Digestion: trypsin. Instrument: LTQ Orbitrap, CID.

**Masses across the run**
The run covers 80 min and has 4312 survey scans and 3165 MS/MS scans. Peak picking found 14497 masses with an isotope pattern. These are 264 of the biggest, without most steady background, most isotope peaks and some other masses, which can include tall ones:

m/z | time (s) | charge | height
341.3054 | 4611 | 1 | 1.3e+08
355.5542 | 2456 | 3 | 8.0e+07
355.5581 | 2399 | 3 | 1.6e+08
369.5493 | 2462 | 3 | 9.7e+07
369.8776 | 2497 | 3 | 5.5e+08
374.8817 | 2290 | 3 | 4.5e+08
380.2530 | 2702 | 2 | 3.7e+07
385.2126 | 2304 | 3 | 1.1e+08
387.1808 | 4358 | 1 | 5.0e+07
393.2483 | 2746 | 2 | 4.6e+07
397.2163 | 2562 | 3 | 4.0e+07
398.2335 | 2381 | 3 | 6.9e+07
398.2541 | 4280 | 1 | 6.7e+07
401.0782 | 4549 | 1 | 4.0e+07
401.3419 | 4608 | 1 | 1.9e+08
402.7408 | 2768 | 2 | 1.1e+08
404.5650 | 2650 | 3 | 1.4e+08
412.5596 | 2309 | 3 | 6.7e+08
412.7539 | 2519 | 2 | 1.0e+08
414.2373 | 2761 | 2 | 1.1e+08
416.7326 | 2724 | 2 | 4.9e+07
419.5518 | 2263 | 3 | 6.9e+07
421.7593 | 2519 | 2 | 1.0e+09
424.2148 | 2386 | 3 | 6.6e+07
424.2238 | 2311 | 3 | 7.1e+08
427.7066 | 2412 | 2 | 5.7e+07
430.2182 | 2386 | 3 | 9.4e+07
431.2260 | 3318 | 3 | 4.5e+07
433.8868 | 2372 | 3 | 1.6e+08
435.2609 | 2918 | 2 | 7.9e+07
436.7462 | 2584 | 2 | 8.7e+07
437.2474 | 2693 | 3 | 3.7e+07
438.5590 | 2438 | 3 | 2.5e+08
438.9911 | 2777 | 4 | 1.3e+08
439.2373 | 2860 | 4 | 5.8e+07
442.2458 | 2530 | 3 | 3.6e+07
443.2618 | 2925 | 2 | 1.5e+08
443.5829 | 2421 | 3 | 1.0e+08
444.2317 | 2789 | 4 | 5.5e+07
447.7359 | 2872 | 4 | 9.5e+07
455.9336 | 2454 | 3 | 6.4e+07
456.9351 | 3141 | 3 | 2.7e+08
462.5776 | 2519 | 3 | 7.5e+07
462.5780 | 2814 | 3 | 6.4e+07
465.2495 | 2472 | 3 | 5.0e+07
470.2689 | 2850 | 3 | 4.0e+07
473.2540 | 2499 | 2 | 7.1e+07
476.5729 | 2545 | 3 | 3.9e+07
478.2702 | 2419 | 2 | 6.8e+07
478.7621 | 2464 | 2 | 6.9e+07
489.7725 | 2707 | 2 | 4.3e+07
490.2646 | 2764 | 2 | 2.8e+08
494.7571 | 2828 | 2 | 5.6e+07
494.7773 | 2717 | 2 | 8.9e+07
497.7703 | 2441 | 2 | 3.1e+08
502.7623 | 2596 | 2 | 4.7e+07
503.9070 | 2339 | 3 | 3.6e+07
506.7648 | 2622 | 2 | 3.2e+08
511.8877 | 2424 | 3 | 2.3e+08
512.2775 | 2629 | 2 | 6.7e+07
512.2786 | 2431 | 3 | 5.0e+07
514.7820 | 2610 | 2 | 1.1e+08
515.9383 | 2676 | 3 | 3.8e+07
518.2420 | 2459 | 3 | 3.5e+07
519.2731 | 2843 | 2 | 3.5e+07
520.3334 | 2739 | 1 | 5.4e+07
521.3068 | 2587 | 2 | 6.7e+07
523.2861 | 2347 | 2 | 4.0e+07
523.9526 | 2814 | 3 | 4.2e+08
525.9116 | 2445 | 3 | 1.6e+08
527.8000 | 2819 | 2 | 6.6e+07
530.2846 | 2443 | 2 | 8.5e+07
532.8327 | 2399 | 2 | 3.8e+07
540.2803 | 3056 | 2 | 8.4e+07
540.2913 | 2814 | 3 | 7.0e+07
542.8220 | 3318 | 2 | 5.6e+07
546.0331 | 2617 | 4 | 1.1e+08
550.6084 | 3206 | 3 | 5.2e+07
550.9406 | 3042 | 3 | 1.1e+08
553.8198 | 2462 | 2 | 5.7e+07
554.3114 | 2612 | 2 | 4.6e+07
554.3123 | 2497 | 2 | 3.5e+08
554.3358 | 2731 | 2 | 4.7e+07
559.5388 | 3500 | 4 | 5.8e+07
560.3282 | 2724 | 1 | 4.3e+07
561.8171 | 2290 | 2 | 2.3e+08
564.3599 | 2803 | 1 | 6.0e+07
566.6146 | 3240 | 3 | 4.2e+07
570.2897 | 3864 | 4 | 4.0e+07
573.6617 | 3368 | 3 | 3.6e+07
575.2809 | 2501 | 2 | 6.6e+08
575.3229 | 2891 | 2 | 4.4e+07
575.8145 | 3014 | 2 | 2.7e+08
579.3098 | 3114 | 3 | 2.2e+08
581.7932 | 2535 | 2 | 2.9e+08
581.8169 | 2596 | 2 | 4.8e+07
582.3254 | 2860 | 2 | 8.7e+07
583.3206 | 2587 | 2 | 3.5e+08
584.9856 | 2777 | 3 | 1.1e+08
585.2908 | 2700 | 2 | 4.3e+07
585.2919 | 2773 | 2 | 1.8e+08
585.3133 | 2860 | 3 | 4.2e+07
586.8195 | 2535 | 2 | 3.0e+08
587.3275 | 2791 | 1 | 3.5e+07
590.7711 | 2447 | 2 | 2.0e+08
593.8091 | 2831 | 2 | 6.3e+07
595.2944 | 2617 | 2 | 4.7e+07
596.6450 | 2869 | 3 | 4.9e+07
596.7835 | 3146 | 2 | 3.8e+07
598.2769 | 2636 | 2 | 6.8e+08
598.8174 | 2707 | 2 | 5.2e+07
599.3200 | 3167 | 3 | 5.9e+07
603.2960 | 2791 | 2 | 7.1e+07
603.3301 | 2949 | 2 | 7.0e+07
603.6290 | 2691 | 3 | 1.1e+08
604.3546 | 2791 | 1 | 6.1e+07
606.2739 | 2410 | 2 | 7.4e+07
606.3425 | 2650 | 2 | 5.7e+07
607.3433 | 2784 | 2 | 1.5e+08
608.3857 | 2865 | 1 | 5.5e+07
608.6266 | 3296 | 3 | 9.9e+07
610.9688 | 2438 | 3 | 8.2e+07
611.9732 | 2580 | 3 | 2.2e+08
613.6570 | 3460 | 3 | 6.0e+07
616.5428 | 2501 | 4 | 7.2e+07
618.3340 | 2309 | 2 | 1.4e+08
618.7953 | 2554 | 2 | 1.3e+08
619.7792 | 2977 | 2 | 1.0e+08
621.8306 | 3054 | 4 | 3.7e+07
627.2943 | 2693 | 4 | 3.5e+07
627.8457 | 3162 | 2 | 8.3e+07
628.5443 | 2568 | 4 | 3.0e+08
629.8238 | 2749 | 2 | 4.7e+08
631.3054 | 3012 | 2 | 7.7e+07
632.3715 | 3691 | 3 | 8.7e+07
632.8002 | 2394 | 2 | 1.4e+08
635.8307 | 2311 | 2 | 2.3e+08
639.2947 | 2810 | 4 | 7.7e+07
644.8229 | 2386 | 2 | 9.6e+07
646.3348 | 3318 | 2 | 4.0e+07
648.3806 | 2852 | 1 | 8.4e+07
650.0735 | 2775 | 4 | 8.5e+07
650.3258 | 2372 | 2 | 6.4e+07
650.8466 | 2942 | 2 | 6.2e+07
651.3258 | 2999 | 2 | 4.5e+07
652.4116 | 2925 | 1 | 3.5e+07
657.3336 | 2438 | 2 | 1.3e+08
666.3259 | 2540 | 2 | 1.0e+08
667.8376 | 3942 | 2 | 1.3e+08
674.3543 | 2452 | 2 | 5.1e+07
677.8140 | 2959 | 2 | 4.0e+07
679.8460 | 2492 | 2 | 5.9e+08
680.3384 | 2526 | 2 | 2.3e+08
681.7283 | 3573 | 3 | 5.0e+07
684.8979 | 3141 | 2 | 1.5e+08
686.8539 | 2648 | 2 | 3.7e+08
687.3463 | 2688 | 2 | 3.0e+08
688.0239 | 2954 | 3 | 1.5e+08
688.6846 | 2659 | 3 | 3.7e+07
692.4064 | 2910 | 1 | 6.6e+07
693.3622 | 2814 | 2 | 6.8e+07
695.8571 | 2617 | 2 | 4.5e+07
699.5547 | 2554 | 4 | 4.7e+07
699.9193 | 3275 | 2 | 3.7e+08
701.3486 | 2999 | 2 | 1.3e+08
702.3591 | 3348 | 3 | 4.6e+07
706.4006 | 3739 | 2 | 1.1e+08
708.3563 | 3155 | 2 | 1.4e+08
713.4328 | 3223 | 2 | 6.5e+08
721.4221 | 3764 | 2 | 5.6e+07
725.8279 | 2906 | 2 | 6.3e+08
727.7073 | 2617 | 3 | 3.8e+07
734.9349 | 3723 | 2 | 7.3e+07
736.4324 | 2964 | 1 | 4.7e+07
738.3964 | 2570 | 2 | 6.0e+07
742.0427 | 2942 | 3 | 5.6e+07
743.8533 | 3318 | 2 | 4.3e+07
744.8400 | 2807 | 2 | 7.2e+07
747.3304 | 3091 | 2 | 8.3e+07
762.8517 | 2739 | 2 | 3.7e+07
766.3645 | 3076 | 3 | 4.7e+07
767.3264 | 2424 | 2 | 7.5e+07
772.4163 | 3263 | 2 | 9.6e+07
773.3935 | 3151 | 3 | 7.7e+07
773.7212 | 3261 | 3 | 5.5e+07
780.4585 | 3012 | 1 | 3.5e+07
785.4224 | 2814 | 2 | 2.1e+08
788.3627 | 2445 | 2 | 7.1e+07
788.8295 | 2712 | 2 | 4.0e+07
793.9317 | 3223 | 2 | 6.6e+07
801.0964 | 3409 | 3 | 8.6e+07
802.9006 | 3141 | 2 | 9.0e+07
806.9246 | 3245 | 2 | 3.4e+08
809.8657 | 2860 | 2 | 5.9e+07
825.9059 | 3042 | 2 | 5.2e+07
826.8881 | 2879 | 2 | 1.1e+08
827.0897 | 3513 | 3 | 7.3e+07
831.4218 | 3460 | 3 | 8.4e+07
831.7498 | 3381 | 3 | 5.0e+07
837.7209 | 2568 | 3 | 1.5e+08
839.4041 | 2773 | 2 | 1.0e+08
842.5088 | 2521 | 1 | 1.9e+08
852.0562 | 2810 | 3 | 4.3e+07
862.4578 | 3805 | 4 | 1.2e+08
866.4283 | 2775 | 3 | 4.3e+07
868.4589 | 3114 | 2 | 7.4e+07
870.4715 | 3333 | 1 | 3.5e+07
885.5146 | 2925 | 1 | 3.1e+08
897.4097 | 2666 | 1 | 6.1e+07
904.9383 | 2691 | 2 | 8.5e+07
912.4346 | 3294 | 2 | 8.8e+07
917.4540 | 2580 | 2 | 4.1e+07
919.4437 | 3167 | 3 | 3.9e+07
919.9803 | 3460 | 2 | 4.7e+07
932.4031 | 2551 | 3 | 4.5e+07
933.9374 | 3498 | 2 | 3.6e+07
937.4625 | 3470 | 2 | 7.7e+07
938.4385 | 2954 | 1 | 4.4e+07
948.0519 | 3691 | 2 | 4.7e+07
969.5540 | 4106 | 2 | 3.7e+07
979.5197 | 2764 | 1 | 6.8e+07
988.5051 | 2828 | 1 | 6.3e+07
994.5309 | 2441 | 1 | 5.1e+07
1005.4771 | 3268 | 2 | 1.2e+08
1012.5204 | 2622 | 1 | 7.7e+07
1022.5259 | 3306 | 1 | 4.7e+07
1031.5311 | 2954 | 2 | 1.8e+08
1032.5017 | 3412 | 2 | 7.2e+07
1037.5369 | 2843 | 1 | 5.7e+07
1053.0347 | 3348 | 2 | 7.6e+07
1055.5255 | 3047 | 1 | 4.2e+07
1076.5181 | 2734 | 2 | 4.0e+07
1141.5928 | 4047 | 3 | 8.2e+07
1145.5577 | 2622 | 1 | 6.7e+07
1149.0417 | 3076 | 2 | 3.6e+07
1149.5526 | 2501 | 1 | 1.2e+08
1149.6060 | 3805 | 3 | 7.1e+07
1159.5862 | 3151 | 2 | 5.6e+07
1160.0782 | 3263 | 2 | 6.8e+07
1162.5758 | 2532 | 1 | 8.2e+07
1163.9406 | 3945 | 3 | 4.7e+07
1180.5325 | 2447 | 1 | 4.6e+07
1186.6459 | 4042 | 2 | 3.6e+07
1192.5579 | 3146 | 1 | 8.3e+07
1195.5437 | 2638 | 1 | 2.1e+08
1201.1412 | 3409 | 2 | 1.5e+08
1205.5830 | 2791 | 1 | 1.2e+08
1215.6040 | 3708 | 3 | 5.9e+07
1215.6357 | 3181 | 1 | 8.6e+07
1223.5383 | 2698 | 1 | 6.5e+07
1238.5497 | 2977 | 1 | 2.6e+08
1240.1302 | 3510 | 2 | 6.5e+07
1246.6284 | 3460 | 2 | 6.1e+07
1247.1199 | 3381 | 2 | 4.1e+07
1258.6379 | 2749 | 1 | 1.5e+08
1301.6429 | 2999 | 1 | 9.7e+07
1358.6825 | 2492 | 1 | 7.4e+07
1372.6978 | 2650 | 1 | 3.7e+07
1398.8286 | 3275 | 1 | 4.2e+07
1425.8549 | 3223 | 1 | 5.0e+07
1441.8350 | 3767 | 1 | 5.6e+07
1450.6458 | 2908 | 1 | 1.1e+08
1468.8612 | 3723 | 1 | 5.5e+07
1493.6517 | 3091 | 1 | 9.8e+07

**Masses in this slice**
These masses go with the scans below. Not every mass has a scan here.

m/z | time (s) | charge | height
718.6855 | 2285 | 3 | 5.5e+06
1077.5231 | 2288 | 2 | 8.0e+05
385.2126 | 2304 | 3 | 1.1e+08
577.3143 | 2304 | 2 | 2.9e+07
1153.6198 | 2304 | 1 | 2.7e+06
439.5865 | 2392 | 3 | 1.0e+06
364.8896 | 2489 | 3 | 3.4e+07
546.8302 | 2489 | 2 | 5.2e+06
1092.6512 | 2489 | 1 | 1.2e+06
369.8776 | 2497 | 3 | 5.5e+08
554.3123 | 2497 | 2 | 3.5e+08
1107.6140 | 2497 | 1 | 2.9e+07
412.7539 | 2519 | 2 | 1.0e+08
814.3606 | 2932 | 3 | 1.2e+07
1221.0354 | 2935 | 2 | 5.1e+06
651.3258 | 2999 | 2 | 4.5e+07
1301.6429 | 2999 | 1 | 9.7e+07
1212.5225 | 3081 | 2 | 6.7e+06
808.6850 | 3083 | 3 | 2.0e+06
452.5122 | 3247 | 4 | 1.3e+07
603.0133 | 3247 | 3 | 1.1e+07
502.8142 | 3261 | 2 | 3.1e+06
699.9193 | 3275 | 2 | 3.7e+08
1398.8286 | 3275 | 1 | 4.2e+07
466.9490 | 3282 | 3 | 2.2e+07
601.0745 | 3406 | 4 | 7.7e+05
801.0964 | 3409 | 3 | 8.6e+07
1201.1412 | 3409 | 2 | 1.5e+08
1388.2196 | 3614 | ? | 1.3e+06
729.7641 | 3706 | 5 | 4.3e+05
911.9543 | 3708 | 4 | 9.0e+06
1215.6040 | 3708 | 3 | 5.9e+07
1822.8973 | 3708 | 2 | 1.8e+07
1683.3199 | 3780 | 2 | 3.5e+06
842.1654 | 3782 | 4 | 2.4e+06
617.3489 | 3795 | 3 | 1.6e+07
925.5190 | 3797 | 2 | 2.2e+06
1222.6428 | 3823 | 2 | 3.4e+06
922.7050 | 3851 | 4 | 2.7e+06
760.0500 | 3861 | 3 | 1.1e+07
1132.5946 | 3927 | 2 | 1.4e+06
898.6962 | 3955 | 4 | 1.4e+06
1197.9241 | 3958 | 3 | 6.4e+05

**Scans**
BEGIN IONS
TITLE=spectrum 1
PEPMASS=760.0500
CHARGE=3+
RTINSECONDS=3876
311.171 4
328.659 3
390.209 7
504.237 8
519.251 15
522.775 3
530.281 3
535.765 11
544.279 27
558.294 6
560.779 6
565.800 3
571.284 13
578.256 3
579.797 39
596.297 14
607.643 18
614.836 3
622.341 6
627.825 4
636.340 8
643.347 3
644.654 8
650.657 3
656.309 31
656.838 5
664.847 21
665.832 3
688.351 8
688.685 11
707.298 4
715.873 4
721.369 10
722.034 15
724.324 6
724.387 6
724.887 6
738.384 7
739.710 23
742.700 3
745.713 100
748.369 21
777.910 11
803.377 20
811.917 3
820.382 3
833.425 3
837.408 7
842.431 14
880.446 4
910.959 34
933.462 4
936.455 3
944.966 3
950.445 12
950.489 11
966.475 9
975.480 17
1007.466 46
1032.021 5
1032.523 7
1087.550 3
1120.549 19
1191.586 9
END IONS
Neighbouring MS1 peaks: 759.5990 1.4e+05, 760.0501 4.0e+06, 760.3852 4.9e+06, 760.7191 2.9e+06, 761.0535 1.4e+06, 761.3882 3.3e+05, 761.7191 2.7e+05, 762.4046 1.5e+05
First choice: no reliable match

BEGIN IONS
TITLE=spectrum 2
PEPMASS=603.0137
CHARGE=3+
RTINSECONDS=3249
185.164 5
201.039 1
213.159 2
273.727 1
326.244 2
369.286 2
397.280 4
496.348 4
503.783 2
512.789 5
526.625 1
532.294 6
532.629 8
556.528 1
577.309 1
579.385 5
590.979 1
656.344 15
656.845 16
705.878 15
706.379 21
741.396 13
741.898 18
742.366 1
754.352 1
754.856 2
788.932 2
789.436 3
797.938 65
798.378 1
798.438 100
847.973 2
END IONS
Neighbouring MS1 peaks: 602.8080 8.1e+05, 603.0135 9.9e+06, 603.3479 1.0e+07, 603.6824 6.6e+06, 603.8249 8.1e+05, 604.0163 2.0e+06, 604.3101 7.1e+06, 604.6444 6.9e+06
First choice: LVLAVTGEPFLVHFHK
ID confidence: probable
Runners-up: n/a
Assigned peaks: 185.16: a2, 213.16: b2, 326.24: b3, 369.29: a4, 397.28: b4, 496.35: b5, 512.79: y8^2, 532.29: y14^3, 532.63: y14^3 M+1, 577.31: y9^2, 579.39: b6-H2O, 656.34: y11^2, 656.85: y11^2 M+1, 705.88: y12^2, 706.38: y12^2 M+1, 741.40: y13^2, 741.90: y13^2 M+1, 788.93: y14-H2O^2, 789.44: y14-H2O^2 M+1, 797.94: y14^2, 798.44: y14^2 M+1

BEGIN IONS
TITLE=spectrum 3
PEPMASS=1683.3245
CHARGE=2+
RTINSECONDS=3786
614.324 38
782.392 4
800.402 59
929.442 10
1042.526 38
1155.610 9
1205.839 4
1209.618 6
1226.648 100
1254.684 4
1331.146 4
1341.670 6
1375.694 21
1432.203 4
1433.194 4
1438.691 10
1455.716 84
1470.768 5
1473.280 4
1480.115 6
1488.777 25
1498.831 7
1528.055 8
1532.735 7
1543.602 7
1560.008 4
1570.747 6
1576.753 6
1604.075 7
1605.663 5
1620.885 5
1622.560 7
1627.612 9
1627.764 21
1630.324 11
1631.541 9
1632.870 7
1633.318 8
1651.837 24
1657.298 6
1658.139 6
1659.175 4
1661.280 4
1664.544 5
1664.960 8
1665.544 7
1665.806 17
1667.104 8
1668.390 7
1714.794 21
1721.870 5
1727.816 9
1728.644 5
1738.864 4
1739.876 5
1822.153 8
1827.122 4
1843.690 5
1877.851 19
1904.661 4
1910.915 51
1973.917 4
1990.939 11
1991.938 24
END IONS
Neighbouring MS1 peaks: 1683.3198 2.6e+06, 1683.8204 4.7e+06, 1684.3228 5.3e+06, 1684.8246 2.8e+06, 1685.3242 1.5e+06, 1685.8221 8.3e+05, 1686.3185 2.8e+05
First choice: ITSNSGFLGLTFHLYSGDNDAILEWPVENR
ID confidence: confident
Runners-up: n/a
Assigned peaks: 614.32: y5, 782.39: y6-H2O, 800.40: y6, 929.44: y7, 1042.53: y8, 1155.61: y9, 1209.62: y10-NH3, 1226.65: y10, 1341.67: y11, 1375.69: b13, 1432.20: y25^2, 1438.69: y12-NH3, 1455.72: y12, 1470.77: b14-H2O, 1488.78: b14, 1532.74: y27^2, 1570.75: y13, 1627.76: y14, 1651.84: b15, 1714.79: y15, 1738.86: b16, 1739.88: b16 M+1, 1877.85: y16, 1910.92: b18, 1973.92: y17-NH3, 1990.94: y17, 1991.94: y17 M+1

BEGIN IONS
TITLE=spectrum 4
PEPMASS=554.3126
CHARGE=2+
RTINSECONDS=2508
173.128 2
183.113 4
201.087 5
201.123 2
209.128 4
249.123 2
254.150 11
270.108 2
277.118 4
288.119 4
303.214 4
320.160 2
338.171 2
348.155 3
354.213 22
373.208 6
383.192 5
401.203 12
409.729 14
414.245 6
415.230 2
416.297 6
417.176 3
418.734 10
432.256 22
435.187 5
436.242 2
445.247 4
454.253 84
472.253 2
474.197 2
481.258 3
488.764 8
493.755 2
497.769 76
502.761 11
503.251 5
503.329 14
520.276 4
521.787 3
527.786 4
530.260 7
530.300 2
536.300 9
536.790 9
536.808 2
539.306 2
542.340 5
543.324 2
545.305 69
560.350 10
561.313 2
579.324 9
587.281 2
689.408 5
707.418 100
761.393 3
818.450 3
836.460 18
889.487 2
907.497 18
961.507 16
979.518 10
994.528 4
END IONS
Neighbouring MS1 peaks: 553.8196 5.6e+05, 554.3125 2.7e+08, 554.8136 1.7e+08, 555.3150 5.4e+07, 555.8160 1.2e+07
First choice: LSAEFGSLRK
ID confidence: confident
Runners-up: n/a
Assigned peaks: 173.13: a2, 183.11: b2-H2O, 201.09: internal AE, 201.12: b2, 249.12: internal EF-CO, 254.15: b3-H2O, 270.11: internal SAE-H2O, 277.12: internal EF, 288.12: internal SAE, 303.21: y2, 348.16: internal AEF, 354.21: y6^2, 373.21: a4, 383.19: b4-H2O, 401.20: b4, 409.73: y7-H2O^2, 414.25: internal GSLR, 416.30: y3, 418.73: y7^2, 435.19: internal SAEF, 445.25: y8-H2O^2, 454.25: y8^2, 472.25: b9-H2O^2, 481.26: b9^2, 488.76: y9-H2O^2, 497.77: y9^2, 503.33: y4, 530.26: b5-H2O, 542.34: y5-H2O, 543.32: y5-NH3, 545.31: parent-H2O^2, 560.35: y5, 587.28: b6-H2O, 689.41: y6-H2O, 707.42: y6, 818.45: y7-H2O, 836.46: y7, 889.49: y8-H2O, 907.50: y8, 961.51: b9, 994.53: y9

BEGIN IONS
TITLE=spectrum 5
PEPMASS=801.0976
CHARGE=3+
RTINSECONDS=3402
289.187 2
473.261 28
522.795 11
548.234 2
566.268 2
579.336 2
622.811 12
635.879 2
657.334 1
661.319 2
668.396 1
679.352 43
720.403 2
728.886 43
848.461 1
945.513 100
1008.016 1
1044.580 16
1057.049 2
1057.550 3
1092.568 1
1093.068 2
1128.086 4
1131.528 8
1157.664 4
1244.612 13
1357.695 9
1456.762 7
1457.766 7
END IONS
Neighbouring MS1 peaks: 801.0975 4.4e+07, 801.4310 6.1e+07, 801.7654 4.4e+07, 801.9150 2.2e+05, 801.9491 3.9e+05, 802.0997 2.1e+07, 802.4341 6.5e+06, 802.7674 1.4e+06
First choice: VFDGELQEGGVLIVPQNFAVAAK
ID confidence: probable
Runners-up: n/a
Assigned peaks: 289.19: y3, 473.26: y9^2, 522.80: y10^2, 548.23: b5, 579.34: y11^2, 635.88: y12^2, 657.33: internal PQNFAV, 661.32: b6, 720.40: y7, 848.46: y8, 945.51: y9, 1044.58: y10, 1131.53: b11, 1157.66: y11, 1244.61: b12, 1357.70: b13, 1456.76: b14, 1457.77: b14 M+1

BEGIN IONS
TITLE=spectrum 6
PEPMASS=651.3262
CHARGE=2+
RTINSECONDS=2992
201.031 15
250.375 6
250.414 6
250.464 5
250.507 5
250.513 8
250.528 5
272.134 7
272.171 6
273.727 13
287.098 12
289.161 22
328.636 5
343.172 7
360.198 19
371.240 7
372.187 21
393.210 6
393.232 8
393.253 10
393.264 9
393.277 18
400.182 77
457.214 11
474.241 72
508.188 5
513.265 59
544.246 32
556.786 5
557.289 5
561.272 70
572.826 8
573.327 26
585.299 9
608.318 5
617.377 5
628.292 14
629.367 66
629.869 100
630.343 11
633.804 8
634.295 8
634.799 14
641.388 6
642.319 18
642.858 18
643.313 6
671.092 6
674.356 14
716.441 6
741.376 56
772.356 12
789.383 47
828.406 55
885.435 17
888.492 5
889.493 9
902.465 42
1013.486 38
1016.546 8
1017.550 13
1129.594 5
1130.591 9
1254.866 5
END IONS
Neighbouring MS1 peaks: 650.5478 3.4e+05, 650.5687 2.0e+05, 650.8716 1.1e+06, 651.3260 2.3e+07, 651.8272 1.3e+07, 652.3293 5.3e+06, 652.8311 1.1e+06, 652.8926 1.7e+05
First choice: [Carbamyl]-ENIIDLSNANR
ID confidence: probable
Runners-up: n/a
Assigned peaks: 272.13: y2-NH3, 287.10: b2, 289.16: y2, 343.17: y3-NH3, 360.20: y3, 372.19: a3, 400.18: b3, 457.21: y4-NH3, 474.24: y4, 513.27: b4, 544.25: y5-NH3, 556.79: y10-NH3^2, 557.29: y10-NH3^2 M+1, 561.27: y5, 628.29: b5, 642.32: parent-H2O^2, 674.36: y6, 741.38: b6, 772.36: y7-NH3, 789.38: y7, 828.41: b7, 885.44: y8-NH3, 902.47: y8, 1013.49: b9, 1129.59: y10

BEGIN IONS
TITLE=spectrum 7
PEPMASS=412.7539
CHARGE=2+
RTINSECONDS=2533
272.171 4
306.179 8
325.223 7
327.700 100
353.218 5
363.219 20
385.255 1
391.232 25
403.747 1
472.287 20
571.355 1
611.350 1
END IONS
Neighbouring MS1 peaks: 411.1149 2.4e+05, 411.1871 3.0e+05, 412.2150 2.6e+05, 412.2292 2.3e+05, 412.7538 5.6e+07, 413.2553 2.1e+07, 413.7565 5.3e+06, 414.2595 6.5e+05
First choice: LTPAGLPR
ID confidence: possible
Runners-up: ITPAGIPR (possible)
Mass alone cannot separate the I and L versions.
Assigned peaks under the best match: 272.17: y2, 385.26: y3, 403.75: parent-H2O^2

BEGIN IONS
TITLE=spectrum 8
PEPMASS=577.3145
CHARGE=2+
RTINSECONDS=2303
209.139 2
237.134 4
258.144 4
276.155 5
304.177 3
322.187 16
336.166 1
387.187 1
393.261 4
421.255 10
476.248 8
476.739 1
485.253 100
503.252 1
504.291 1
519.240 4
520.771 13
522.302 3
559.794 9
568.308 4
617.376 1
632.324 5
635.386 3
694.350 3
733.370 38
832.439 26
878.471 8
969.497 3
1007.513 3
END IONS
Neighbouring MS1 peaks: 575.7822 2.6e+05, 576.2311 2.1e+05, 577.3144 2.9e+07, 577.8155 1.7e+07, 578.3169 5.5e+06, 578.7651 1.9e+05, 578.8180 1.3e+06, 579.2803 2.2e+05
First choice: IAHVTLNEEK
ID confidence: confident
Runners-up: n/a
Assigned peaks: 209.14: internal HV-CO, 237.13: internal HV, 258.14: y2-H2O, 276.16: y2, 304.18: b3-H2O, 322.19: b3, 387.19: y3-H2O, 393.26: a4, 421.26: b4, 476.25: y8-H2O^2, 476.74: y8-NH3^2, 485.25: y8^2, 504.29: b5-H2O, 519.24: y4, 520.77: y9^2, 522.30: b5, 568.31: parent-H2O^2, 617.38: b6-H2O, 632.32: y5, 635.39: b6, 733.37: y6, 832.44: y7, 878.47: b8, 969.50: y8, 1007.51: b9

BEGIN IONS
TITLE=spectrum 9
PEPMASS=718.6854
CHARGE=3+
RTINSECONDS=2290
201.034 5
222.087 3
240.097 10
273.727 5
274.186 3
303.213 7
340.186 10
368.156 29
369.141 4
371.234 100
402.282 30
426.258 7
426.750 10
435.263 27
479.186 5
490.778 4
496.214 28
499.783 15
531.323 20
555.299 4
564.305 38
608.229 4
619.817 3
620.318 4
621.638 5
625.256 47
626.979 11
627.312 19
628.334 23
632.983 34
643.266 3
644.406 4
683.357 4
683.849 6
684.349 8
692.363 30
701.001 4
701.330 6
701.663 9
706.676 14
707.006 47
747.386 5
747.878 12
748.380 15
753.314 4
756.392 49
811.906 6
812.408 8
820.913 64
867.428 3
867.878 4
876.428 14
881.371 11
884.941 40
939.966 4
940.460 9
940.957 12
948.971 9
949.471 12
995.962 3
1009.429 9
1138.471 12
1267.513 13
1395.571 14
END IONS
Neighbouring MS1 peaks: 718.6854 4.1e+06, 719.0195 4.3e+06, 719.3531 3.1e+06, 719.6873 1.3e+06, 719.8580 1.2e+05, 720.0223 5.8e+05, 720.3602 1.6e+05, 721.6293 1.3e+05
First choice: EQQQEQQQEEQPLEVRK
ID confidence: confident
Runners-up: n/a
Assigned peaks: 240.10: b2-H2O, 303.21: y2, 340.19: internal PLE, 368.16: b3-H2O, 369.14: b3-NH3, 371.23: y6^2, 402.28: y3, 426.26: y7-H2O^2, 426.75: y7-NH3^2, 435.26: y7^2, 490.78: y8-H2O^2, 496.21: b4-H2O, 499.78: y8^2, 531.32: y4, 555.30: y9-H2O^2, 564.31: y9^2, 619.82: y10-NH3^2, 620.32: y10-NH3^2 M+1, 625.26: b5-H2O, 628.33: y10^2, 632.98: y15^3, 643.27: b5, 644.41: y5, 683.36: y11-H2O^2, 683.85: y11-NH3^2, 684.35: y11-NH3^2 M+1, 692.36: y11^2, 747.39: y12-H2O^2, 747.88: y12-NH3^2, 748.38: y12-NH3^2 M+1, 753.31: b6-H2O, 756.39: y12^2, 811.91: y13-H2O^2, 812.41: y13-H2O^2 M+1, 820.91: y13^2, 876.43: y14-NH3^2, 881.37: b7-H2O, 884.94: y14^2, 939.97: y15-H2O^2, 940.46: y15-NH3^2, 940.96: y15-NH3^2 M+1, 948.97: y15^2, 949.47: y15^2 M+1, 995.96: b16-NH3^2, 1009.43: b8-H2O, 1138.47: b9-H2O, 1267.51: b10-H2O, 1395.57: b11-H2O

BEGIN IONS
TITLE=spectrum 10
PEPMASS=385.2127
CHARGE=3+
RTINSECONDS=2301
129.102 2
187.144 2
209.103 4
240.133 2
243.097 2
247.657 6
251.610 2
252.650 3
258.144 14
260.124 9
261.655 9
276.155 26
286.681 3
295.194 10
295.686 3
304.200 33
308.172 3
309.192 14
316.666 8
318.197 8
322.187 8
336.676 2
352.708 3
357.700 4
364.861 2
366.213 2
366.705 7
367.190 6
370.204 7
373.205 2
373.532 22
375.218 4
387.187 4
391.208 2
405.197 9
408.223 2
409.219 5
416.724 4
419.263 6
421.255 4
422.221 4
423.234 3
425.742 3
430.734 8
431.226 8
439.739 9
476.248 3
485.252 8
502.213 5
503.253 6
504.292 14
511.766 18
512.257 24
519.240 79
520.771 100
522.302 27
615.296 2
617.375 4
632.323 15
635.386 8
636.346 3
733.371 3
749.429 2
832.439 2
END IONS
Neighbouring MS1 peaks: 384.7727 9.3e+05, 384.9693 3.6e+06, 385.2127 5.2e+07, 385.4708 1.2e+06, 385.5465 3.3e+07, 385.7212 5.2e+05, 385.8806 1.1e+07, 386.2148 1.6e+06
Same neutral mass as scan 8, at another charge and at about the same time. The peaks in common include that scan's b6, y2, y4, y5, y6, y7, y8^2 and y9^2.
First choice: IAHVTLNEEK
ID confidence: confident
Runners-up: n/a
Assigned peaks: 129.10: y1-H2O, 209.10: internal AH, 251.61: y4-NH3^2, 252.65: b5-H2O^2, 258.14: y2-H2O, 260.12: y4^2, 261.66: b5^2, 276.16: y2, 308.17: internal AHV, 309.19: b6-H2O^2, 316.67: y5^2, 318.20: b6^2, 322.19: b3, 366.21: b7-H2O^2, 366.71: b7-NH3^2, 367.19: y6^2, 375.22: b7^2, 387.19: y3-H2O, 405.20: y3, 409.22: internal AHVT, 416.72: y7^2, 421.26: b4, 430.73: b8-H2O^2, 431.23: b8-NH3^2, 439.74: b8^2, 476.25: y8-H2O^2, 485.25: y8^2, 502.21: y4-NH3, 504.29: b5-H2O, 511.77: y9-H2O^2, 512.26: y9-NH3^2, 519.24: y4, 520.77: y9^2, 522.30: b5, 615.30: y5-NH3, 617.38: b6-H2O, 632.32: y5, 635.39: b6, 733.37: y6, 749.43: b7, 832.44: y7

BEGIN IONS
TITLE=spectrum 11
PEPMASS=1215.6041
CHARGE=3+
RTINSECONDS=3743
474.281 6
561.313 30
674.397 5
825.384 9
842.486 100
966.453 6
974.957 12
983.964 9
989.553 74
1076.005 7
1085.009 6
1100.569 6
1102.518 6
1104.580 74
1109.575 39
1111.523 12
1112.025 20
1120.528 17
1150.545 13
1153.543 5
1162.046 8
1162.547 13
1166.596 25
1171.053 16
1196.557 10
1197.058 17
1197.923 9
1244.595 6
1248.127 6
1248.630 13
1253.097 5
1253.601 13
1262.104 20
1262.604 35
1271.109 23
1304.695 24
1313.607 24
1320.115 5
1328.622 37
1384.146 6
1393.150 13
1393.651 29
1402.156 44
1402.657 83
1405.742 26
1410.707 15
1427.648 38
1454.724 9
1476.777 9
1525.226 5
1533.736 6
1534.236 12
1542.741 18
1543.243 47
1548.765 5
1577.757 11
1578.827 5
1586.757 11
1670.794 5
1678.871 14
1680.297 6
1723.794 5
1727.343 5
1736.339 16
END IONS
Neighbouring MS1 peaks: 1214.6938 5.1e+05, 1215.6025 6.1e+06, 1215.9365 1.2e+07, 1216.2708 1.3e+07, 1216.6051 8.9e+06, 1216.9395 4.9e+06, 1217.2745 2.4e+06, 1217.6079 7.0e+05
First choice: HNIGQTSSPDIYNPQAGSVTTATSLDFPALSWLR
ID confidence: probable
Runners-up: n/a
Assigned peaks: 474.28: y3, 561.31: y4, 674.40: y5, 825.38: b8, 842.49: y7, 974.96: b19-H2O^2, 983.96: b19^2, 989.55: y8, 1076.01: b21-H2O^2, 1085.01: b21^2, 1100.57: y21-H2O^2, 1104.58: y9, 1109.58: y21^2, 1111.52: b22-H2O^2, 1112.03: b22-NH3^2, 1120.53: b22^2, 1150.55: b11, 1162.05: b23-H2O^2, 1162.55: b23-NH3^2, 1166.60: y22^2, 1171.05: b23^2, 1248.13: y23^2, 1248.63: y23^2 M+1, 1262.10: b25-H2O^2, 1262.60: b25-NH3^2, 1271.11: b25^2, 1304.70: y11, 1313.61: b12, 1320.12: b26-NH3^2, 1328.62: b26^2, 1393.15: b27-H2O^2, 1393.65: b27-NH3^2, 1402.16: b27^2, 1402.66: b27^2 M+1, 1405.74: y12, 1410.71: y26^2, 1427.65: b13, 1476.78: y13, 1533.74: b30-H2O^2, 1534.24: b30-NH3^2, 1542.74: b30^2, 1543.24: b30^2 M+1, 1577.76: b31-NH3^2, 1670.79: b32-NH3^2, 1678.87: y15, 1723.79: b16

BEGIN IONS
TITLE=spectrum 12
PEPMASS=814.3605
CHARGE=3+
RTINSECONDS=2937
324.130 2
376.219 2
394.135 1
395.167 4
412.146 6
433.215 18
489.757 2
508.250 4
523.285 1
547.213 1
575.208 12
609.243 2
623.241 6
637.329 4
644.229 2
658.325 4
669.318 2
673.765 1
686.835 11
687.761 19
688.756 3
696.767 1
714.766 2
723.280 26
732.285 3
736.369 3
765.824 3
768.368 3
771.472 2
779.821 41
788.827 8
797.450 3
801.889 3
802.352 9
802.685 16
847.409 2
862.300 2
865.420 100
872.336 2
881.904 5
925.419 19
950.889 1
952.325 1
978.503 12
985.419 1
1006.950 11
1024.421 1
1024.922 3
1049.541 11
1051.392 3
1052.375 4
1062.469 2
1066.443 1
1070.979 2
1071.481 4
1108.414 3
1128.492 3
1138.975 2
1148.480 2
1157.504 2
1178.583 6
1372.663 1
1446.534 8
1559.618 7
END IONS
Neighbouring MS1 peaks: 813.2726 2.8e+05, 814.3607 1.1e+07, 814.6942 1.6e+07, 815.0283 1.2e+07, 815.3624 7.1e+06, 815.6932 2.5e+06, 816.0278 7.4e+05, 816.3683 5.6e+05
First choice: QGDQYSC[Carbamidomethyl]MVGHEALPMNFTQK
ID confidence: confident
Runners-up: n/a
Assigned peaks: 324.13: internal GHE, 376.22: y3, 395.17: internal GHEA, 412.15: b4-NH3, 433.22: y7^2, 489.76: y8^2, 523.29: y4, 575.21: b5-NH3, 623.24: b11-H2O^2, 637.33: y5, 658.33: y11^2, 686.84: y12^2, 687.76: b12-H2O^2, 696.77: b12^2, 723.28: b13-H2O^2, 732.29: b13^2, 736.37: y13^2, 768.37: y6, 779.82: b14-H2O^2, 788.83: b14^2, 801.89: y14^2, 847.41: y7-H2O, 865.42: y7, 881.90: y15^2, 925.42: y16^2, 950.89: b17-H2O^2, 952.33: b8-H2O, 978.50: y8, 1006.95: y17^2, 1024.42: b18-H2O^2, 1024.92: b18-NH3^2, 1049.54: y9, 1051.39: b9-H2O, 1052.38: b9-NH3, 1062.47: y18-NH3^2, 1070.98: y18^2, 1071.48: y18^2 M+1, 1108.41: b10-H2O, 1128.49: y19^2, 1138.98: b20-H2O^2, 1178.58: y10, 1372.66: y12, 1446.53: b13-NH3, 1559.62: b14-NH3

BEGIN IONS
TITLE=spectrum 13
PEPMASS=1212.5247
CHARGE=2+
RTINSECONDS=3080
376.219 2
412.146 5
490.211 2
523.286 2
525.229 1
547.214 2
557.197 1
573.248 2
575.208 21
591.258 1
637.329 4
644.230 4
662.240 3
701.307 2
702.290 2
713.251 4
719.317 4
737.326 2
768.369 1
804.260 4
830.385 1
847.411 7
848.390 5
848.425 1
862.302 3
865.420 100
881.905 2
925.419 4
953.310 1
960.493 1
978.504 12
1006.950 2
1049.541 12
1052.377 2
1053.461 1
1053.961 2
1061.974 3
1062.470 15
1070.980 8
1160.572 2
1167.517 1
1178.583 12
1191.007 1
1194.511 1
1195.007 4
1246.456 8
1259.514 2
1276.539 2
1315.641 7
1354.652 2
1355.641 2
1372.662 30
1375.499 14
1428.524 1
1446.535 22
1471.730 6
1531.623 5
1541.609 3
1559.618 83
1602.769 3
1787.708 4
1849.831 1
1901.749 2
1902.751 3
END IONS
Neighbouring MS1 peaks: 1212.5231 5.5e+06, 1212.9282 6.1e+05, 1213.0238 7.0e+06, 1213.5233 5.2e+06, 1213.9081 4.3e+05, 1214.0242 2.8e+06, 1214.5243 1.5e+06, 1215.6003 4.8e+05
Compared with scan 12, this peptide measures about 17.02 Da lighter. Recurring here: that scan's y8, y9, y10, y12, y15^2, y16^2, y17^2 and y18^2.
First choice: [Gln->pyro-Glu]-QGDQYSC[Carbamidomethyl]MVGHEALPMNFTQK
ID confidence: confident
Runners-up: n/a
Assigned peaks: 376.22: y3, 412.15: b4, 490.21: internal PMNF, 523.29: y4, 547.21: a5, 557.20: b5-H2O, 575.21: b5, 591.26: internal PMNFT, 637.33: y5, 644.23: b6-H2O, 662.24: b6, 719.32: internal PMNFTQ, 768.37: y6, 804.26: b7-H2O, 847.41: y7-H2O, 848.39: y7-NH3, 865.42: y7, 881.91: y15^2, 925.42: y16^2, 953.31: b8, 960.49: y8-H2O, 978.50: y8, 1006.95: y17^2, 1049.54: y9, 1052.38: b9, 1061.97: y18-H2O^2, 1062.47: y18-NH3^2, 1070.98: y18^2, 1160.57: y10-H2O, 1178.58: y10, 1246.46: b11, 1315.64: y11, 1354.65: y12-H2O, 1355.64: y12-NH3, 1372.66: y12, 1375.50: b12, 1428.52: b13-H2O, 1446.54: b13, 1471.73: y13, 1531.62: a14, 1541.61: b14-H2O, 1559.62: b14, 1602.77: y14, 1787.71: b16, 1849.83: y16, 1901.75: b17, 1902.75: b17 M+1

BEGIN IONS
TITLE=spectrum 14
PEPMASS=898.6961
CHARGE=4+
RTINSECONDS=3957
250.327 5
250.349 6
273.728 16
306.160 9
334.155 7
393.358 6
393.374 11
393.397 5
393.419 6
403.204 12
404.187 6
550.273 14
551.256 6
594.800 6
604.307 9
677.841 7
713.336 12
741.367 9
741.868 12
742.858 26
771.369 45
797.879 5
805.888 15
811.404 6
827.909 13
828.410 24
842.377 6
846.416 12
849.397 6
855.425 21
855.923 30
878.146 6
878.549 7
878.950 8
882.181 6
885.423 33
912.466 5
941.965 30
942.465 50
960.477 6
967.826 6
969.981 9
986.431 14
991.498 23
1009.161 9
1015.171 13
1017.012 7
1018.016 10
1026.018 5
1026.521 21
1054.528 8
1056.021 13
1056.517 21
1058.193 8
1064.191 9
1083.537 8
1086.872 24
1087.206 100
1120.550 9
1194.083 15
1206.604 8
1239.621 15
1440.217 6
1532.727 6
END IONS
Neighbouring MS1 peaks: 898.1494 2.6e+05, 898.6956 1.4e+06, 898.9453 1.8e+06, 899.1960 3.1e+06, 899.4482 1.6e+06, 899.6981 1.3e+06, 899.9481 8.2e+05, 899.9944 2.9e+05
First choice: WFSQGSRPFIFQEVIDLGGEAIKGSEYFGNGR
ID confidence: confident
Runners-up: n/a
Assigned peaks: 306.16: a2, 334.16: b2, 403.20: y4, 550.27: y5, 594.80: b10-H2O^2, 713.34: y6, 741.37: b12^2, 741.87: b12^2 M+1, 742.86: y14^2, 771.37: y15^2, 805.89: b13^2, 827.91: y16^2, 828.41: y16^2 M+1, 842.38: y7, 846.42: b14-H2O^2, 849.40: b7, 855.43: b14^2, 855.92: b14^2 M+1, 885.42: y17^2, 941.97: y18^2, 942.47: y18^2 M+1, 960.48: b26^3, 986.43: y9, 991.50: y19^2, 1015.17: y28^3, 1017.01: b17-H2O^2, 1026.02: b17^2, 1054.53: b18^2, 1056.02: y20^2, 1056.52: y20^2 M+1, 1086.87: y30^3, 1206.60: b10, 1239.62: b22^2, 1440.22: b26^2

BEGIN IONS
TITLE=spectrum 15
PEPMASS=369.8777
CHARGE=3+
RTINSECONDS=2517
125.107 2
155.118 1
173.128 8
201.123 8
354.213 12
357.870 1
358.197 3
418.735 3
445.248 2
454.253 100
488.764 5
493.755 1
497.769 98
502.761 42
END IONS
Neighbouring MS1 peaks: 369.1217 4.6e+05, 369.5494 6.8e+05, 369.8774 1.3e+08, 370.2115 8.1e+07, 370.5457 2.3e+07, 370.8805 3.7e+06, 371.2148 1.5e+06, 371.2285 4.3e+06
The same neutral mass as scan 4, in a different charge state and at about the same time. Shared peaks include scan 4's b2, y6^2, y7^2, y8^2 and y9^2.
First choice: LSAEFGSLRK
ID confidence: probable
Runners-up: n/a
Assigned peaks: 173.13: a2, 201.12: b2, 354.21: y6^2, 418.74: y7^2, 445.25: y8-H2O^2, 454.25: y8^2, 488.76: y9-H2O^2, 497.77: y9^2

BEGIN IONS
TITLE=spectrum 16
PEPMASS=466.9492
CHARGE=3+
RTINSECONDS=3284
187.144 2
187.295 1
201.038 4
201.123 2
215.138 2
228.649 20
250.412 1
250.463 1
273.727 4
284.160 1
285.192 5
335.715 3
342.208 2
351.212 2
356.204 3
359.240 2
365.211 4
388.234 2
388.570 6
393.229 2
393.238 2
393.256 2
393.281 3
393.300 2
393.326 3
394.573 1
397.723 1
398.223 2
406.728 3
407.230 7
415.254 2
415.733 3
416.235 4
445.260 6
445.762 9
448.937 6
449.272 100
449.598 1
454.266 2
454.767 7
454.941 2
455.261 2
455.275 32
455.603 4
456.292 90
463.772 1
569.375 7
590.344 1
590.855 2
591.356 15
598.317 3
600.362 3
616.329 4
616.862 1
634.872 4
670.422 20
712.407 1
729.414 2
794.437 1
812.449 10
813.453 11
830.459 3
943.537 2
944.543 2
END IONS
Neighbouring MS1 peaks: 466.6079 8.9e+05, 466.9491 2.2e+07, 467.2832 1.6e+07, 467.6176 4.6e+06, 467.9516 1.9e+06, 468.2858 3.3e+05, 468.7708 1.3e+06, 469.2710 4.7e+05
First choice: ISTLNSLTLPALR
ID confidence: confident
Runners-up: n/a
Assigned peaks: 187.14: internal TL-CO, 201.12: b2, 215.14: internal TL, 228.65: y4^2, 284.16: b3-H2O, 285.19: y5^2, 335.72: y6^2, 359.24: y3, 415.25: b4, 456.29: y4, 569.38: y5, 590.86: y11-H2O^2, 598.32: b6-H2O, 616.33: b6, 670.42: y6, 729.41: b7, 812.45: b8-H2O, 830.46: b8, 943.54: b9, 944.54: b9 M+1

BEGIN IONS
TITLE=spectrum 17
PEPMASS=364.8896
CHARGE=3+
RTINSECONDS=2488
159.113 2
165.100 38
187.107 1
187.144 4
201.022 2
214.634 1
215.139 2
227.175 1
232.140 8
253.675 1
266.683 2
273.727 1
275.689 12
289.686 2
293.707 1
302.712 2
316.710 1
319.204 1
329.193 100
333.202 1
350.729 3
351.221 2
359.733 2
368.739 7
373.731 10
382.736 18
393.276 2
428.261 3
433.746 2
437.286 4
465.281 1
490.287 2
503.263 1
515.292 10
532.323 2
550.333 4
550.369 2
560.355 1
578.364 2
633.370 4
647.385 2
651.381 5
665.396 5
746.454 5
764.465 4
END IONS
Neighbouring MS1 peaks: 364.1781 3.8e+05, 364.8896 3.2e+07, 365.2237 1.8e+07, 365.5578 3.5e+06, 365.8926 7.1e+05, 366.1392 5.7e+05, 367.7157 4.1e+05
First choice: LIILHSSPGR
ID confidence: probable
Runners-up: n/a
Assigned peaks: 165.10: y3^2, 227.18: b2, 232.14: y2, 329.19: y3, 373.73: b7-H2O^2, 382.74: b7^2, 433.75: y8^2, 490.29: y9^2, 746.45: b7-H2O, 764.47: b7

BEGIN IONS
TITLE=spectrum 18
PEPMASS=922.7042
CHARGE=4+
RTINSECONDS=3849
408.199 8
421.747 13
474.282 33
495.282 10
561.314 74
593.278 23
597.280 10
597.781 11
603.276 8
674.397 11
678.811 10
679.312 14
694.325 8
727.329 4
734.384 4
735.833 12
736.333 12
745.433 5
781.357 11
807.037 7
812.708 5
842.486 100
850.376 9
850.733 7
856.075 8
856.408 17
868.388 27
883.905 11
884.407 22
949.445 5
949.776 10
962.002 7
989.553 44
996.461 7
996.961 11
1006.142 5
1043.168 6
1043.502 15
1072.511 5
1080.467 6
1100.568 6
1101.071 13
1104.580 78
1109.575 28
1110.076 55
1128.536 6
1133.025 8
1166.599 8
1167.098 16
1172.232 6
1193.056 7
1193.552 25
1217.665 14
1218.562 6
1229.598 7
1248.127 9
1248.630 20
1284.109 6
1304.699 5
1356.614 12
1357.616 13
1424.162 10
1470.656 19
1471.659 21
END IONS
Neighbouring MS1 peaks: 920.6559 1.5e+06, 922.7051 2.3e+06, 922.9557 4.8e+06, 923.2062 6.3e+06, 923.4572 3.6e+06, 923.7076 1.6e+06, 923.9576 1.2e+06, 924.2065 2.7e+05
Relative to scan 11, this peptide measures about 43.00 Da heavier. Recurring here: scan 11's y5, y7, y8, y9, y11, y21^2, y22^2 and y23^2. Shifted by that mass: that scan's b8 to 868.39, b11 to 1193.55, b12 to 1356.61, b13 to 1470.66.
First choice: [Carbamyl]-HNIGQTSSPDIYNPQAGSVTTATSLDFPALSWLR
ID confidence: possible
Runners-up: n/a
Assigned peaks: 408.20: b3, 421.75: y7^2, 474.28: y3, 495.28: y8^2, 561.31: y4, 593.28: b5, 597.28: b11^2, 597.78: b11^2 M+1, 603.28: internal PDIYN, 674.40: y5, 678.81: b12^2, 679.31: b12^2 M+1, 694.33: b6, 735.83: b13^2, 736.33: b13^2 M+1, 745.43: y6, 781.36: b7, 842.49: y7, 850.38: b8-H2O, 868.39: b8, 883.91: b16^2, 884.41: b16^2 M+1, 989.55: y8, 996.46: b19-H2O^2, 996.96: b19-NH3^2, 1080.47: b10, 1100.57: y21-H2O^2, 1101.07: y21-NH3^2, 1104.58: y9, 1109.58: y21^2, 1110.08: y21^2 M+1, 1133.03: b22-H2O^2, 1166.60: y22^2, 1167.10: y22^2 M+1, 1193.55: b11, 1217.67: y10, 1248.13: y23^2, 1248.63: y23^2 M+1, 1284.11: b25-NH3^2, 1304.70: y11, 1356.61: b12, 1357.62: b12 M+1, 1470.66: b13, 1471.66: b13 M+1

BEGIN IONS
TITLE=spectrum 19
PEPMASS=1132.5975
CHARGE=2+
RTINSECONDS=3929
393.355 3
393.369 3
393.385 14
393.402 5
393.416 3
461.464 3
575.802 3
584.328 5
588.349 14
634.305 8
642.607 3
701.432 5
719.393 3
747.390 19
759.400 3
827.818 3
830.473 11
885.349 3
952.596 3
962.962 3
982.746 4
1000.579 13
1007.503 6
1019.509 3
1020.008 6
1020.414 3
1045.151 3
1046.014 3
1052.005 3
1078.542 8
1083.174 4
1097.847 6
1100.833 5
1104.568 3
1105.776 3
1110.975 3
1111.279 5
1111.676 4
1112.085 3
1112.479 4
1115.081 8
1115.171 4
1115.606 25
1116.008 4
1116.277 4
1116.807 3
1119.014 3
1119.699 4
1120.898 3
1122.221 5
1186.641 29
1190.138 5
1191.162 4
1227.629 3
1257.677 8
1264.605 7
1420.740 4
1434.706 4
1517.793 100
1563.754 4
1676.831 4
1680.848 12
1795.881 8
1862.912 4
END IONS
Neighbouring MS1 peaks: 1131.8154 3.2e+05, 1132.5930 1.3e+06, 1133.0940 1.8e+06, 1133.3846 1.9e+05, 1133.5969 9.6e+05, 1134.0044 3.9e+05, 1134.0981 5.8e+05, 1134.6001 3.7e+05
First choice: LLIEDYPYAADGLEIWAAIK
ID confidence: confident
Runners-up: n/a
Assigned peaks: 584.33: b5, 588.35: y5, 701.43: y6, 719.39: a6, 747.39: b6, 759.40: y14^2, 830.47: y7, 962.96: y17^2, 1000.58: y9, 1007.50: b8, 1019.51: y18^2, 1020.01: y18^2 M+1, 1078.54: b9, 1115.61: y10, 1186.64: y11, 1257.68: y12, 1264.61: b11, 1420.74: y13, 1434.71: b13, 1517.79: y14, 1563.75: b14, 1676.83: b15, 1680.85: y15, 1795.88: y16, 1862.91: b16

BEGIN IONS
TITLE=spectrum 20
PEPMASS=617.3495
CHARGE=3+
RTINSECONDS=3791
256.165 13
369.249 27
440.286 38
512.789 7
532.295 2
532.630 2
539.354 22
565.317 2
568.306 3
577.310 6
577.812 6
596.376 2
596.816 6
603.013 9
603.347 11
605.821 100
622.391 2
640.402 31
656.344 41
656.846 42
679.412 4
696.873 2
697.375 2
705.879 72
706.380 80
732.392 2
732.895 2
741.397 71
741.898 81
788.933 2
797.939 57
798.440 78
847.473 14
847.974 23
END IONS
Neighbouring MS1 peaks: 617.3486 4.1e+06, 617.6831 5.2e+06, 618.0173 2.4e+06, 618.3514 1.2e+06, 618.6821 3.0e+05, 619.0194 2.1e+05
Relative to scan 2, the neutral mass is about 43.01 Da heavier. The peaks in common include scan 2's y8^2, y9^2, y11^2, y12^2, y13^2, y14^2 and y14^3. Moved by the same mass: scan 2's b2 to 256.17, b3 to 369.25, b4 to 440.29, b5 to 539.35.
First choice: [Carbamyl]-LVLAVTGEPFLVHFHK
ID confidence: probable
Runners-up: n/a
Assigned peaks: 256.17: b2, 369.25: b3, 440.29: b4, 512.79: y8^2, 532.30: y14^3, 532.63: y14^3 M+1, 539.35: b5, 565.32: y15^3, 577.31: y9^2, 577.81: y9^2 M+1, 596.82: y10-H2O^2, 605.82: y10^2, 622.39: b6-H2O, 640.40: b6, 656.34: y11^2, 656.85: y11^2 M+1, 679.41: b7-H2O, 696.87: y12-H2O^2, 697.38: y12-H2O^2 M+1, 705.88: y12^2, 706.38: y12^2 M+1, 732.39: y13-H2O^2, 732.90: y13-H2O^2 M+1, 741.40: y13^2, 741.90: y13^2 M+1, 788.93: y14-H2O^2, 797.94: y14^2, 798.44: y14^2 M+1, 847.47: y15^2, 847.97: y15^2 M+1

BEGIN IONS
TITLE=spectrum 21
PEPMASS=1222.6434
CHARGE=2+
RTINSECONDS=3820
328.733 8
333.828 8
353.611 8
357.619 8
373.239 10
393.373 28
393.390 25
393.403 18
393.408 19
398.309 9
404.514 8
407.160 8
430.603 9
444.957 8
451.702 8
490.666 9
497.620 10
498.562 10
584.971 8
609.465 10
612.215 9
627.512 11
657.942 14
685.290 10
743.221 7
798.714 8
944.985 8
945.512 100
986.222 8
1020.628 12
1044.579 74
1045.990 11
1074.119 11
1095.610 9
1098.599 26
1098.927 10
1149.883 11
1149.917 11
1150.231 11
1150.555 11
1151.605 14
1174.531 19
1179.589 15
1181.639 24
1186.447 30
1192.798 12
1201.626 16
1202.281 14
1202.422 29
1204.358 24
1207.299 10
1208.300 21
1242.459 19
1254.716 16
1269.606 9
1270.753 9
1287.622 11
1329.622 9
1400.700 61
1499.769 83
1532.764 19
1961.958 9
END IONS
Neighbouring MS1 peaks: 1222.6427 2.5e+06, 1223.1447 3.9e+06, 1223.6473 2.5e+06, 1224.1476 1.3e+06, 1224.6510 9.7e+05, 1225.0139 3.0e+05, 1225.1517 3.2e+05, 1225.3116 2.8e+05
First choice: [Carbamyl]-VFDGELQEGGVLIVPQNFAVAAK
ID confidence: unlikely
Runners-up: n/a
Assigned peaks: 945.51: y9, 1044.58: y10, 1151.61: y22^2, 1174.53: b11, 1269.61: b12-H2O, 1270.75: y12, 1287.62: b12, 1400.70: b13, 1499.77: b14

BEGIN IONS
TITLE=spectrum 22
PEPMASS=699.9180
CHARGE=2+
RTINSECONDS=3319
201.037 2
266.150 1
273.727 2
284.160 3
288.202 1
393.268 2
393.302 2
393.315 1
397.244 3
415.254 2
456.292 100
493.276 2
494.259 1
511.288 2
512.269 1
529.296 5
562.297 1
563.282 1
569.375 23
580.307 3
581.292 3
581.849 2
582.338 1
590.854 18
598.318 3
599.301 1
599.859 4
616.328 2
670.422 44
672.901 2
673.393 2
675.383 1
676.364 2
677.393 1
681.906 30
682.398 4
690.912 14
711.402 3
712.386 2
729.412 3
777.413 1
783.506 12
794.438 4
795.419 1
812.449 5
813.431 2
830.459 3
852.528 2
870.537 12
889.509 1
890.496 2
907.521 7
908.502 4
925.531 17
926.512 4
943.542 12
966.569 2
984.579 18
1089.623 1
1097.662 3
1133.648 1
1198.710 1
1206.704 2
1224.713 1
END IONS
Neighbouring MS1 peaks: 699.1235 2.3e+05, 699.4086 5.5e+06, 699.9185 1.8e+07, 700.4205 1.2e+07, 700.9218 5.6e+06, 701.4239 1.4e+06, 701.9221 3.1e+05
Same neutral mass as scan 16, in a different charge state. The peaks in common include that scan's b4, b6, b7, b8, b9, y4, y5 and y6.
First choice: ISTLNSLTLPALR
ID confidence: confident
Runners-up: n/a
Assigned peaks: 284.16: b3-H2O, 288.20: y2, 397.24: b4-H2O, 415.25: b4, 456.29: y4, 511.29: b5-H2O, 512.27: b5-NH3, 529.30: b5, 569.38: y5, 590.85: y11-H2O^2, 598.32: b6-H2O, 599.30: b6-NH3, 599.86: y11^2, 616.33: b6, 670.42: y6, 690.91: parent-H2O^2, 711.40: b7-H2O, 712.39: b7-NH3, 729.41: b7, 783.51: y7, 812.45: b8-H2O, 813.43: b8-NH3, 830.46: b8, 852.53: y8-H2O, 870.54: y8, 925.53: b9-H2O, 926.51: b9-NH3, 943.54: b9, 966.57: y9-H2O, 984.58: y9, 1097.66: y10, 1198.71: y11, 1206.70: b12-H2O, 1224.71: b12

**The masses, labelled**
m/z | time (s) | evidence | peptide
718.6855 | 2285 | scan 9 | EQQQEQQQEEQPLEVRK
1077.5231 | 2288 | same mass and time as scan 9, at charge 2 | EQQQEQQQEEQPLEVRK
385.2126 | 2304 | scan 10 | IAHVTLNEEK
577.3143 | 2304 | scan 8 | IAHVTLNEEK
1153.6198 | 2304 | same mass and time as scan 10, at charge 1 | IAHVTLNEEK
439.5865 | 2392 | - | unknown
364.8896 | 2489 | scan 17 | LIILHSSPGR
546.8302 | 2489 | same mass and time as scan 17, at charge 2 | LIILHSSPGR
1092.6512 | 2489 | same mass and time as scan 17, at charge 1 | LIILHSSPGR
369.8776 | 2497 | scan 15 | LSAEFGSLRK
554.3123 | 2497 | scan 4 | LSAEFGSLRK
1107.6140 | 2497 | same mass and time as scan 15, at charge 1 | LSAEFGSLRK
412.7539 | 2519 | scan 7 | LTPAGLPR (I or L uncertain)
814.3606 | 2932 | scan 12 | QGDQYSC[Carbamidomethyl]MVGHEALPMNFTQK
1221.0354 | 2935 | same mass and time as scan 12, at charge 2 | QGDQYSC[Carbamidomethyl]MVGHEALPMNFTQK
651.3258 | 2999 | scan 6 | [Carbamyl]-ENIIDLSNANR
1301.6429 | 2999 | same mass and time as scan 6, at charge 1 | [Carbamyl]-ENIIDLSNANR
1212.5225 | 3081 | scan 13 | [Gln->pyro-Glu]-QGDQYSC[Carbamidomethyl]MVGHEALPMNFTQK
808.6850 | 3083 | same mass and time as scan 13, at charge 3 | [Gln->pyro-Glu]-QGDQYSC[Carbamidomethyl]MVGHEALPMNFTQK
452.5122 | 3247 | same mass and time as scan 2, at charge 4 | LVLAVTGEPFLVHFHK
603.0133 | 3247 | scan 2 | LVLAVTGEPFLVHFHK
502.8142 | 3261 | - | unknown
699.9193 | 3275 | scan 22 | ISTLNSLTLPALR
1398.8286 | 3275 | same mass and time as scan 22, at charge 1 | ISTLNSLTLPALR
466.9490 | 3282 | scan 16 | ISTLNSLTLPALR
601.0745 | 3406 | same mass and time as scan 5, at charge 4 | VFDGELQEGGVLIVPQNFAVAAK
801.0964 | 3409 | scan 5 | VFDGELQEGGVLIVPQNFAVAAK
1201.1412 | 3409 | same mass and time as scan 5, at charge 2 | VFDGELQEGGVLIVPQNFAVAAK
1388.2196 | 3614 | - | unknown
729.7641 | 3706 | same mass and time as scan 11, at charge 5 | HNIGQTSSPDIYNPQAGSVTTATSLDFPALSWLR
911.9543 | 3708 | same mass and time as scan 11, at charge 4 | HNIGQTSSPDIYNPQAGSVTTATSLDFPALSWLR
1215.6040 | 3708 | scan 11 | HNIGQTSSPDIYNPQAGSVTTATSLDFPALSWLR
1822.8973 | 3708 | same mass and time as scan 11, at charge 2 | HNIGQTSSPDIYNPQAGSVTTATSLDFPALSWLR
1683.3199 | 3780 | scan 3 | ITSNSGFLGLTFHLYSGDNDAILEWPVENR
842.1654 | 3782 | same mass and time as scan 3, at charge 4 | ITSNSGFLGLTFHLYSGDNDAILEWPVENR
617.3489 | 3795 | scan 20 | [Carbamyl]-LVLAVTGEPFLVHFHK
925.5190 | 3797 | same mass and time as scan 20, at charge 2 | [Carbamyl]-LVLAVTGEPFLVHFHK
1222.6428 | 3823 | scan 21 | [Carbamyl]-VFDGELQEGGVLIVPQNFAVAAK (only a guess)
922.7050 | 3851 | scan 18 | [Carbamyl]-HNIGQTSSPDIYNPQAGSVTTATSLDFPALSWLR (uncertain)
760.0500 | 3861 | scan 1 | unknown
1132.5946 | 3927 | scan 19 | LLIEDYPYAADGLEIWAAIK
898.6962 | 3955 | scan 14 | WFSQGSRPFIFQEVIDLGGEAIKGSEYFGNGR
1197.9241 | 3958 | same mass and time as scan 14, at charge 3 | WFSQGSRPFIFQEVIDLGGEAIKGSEYFGNGR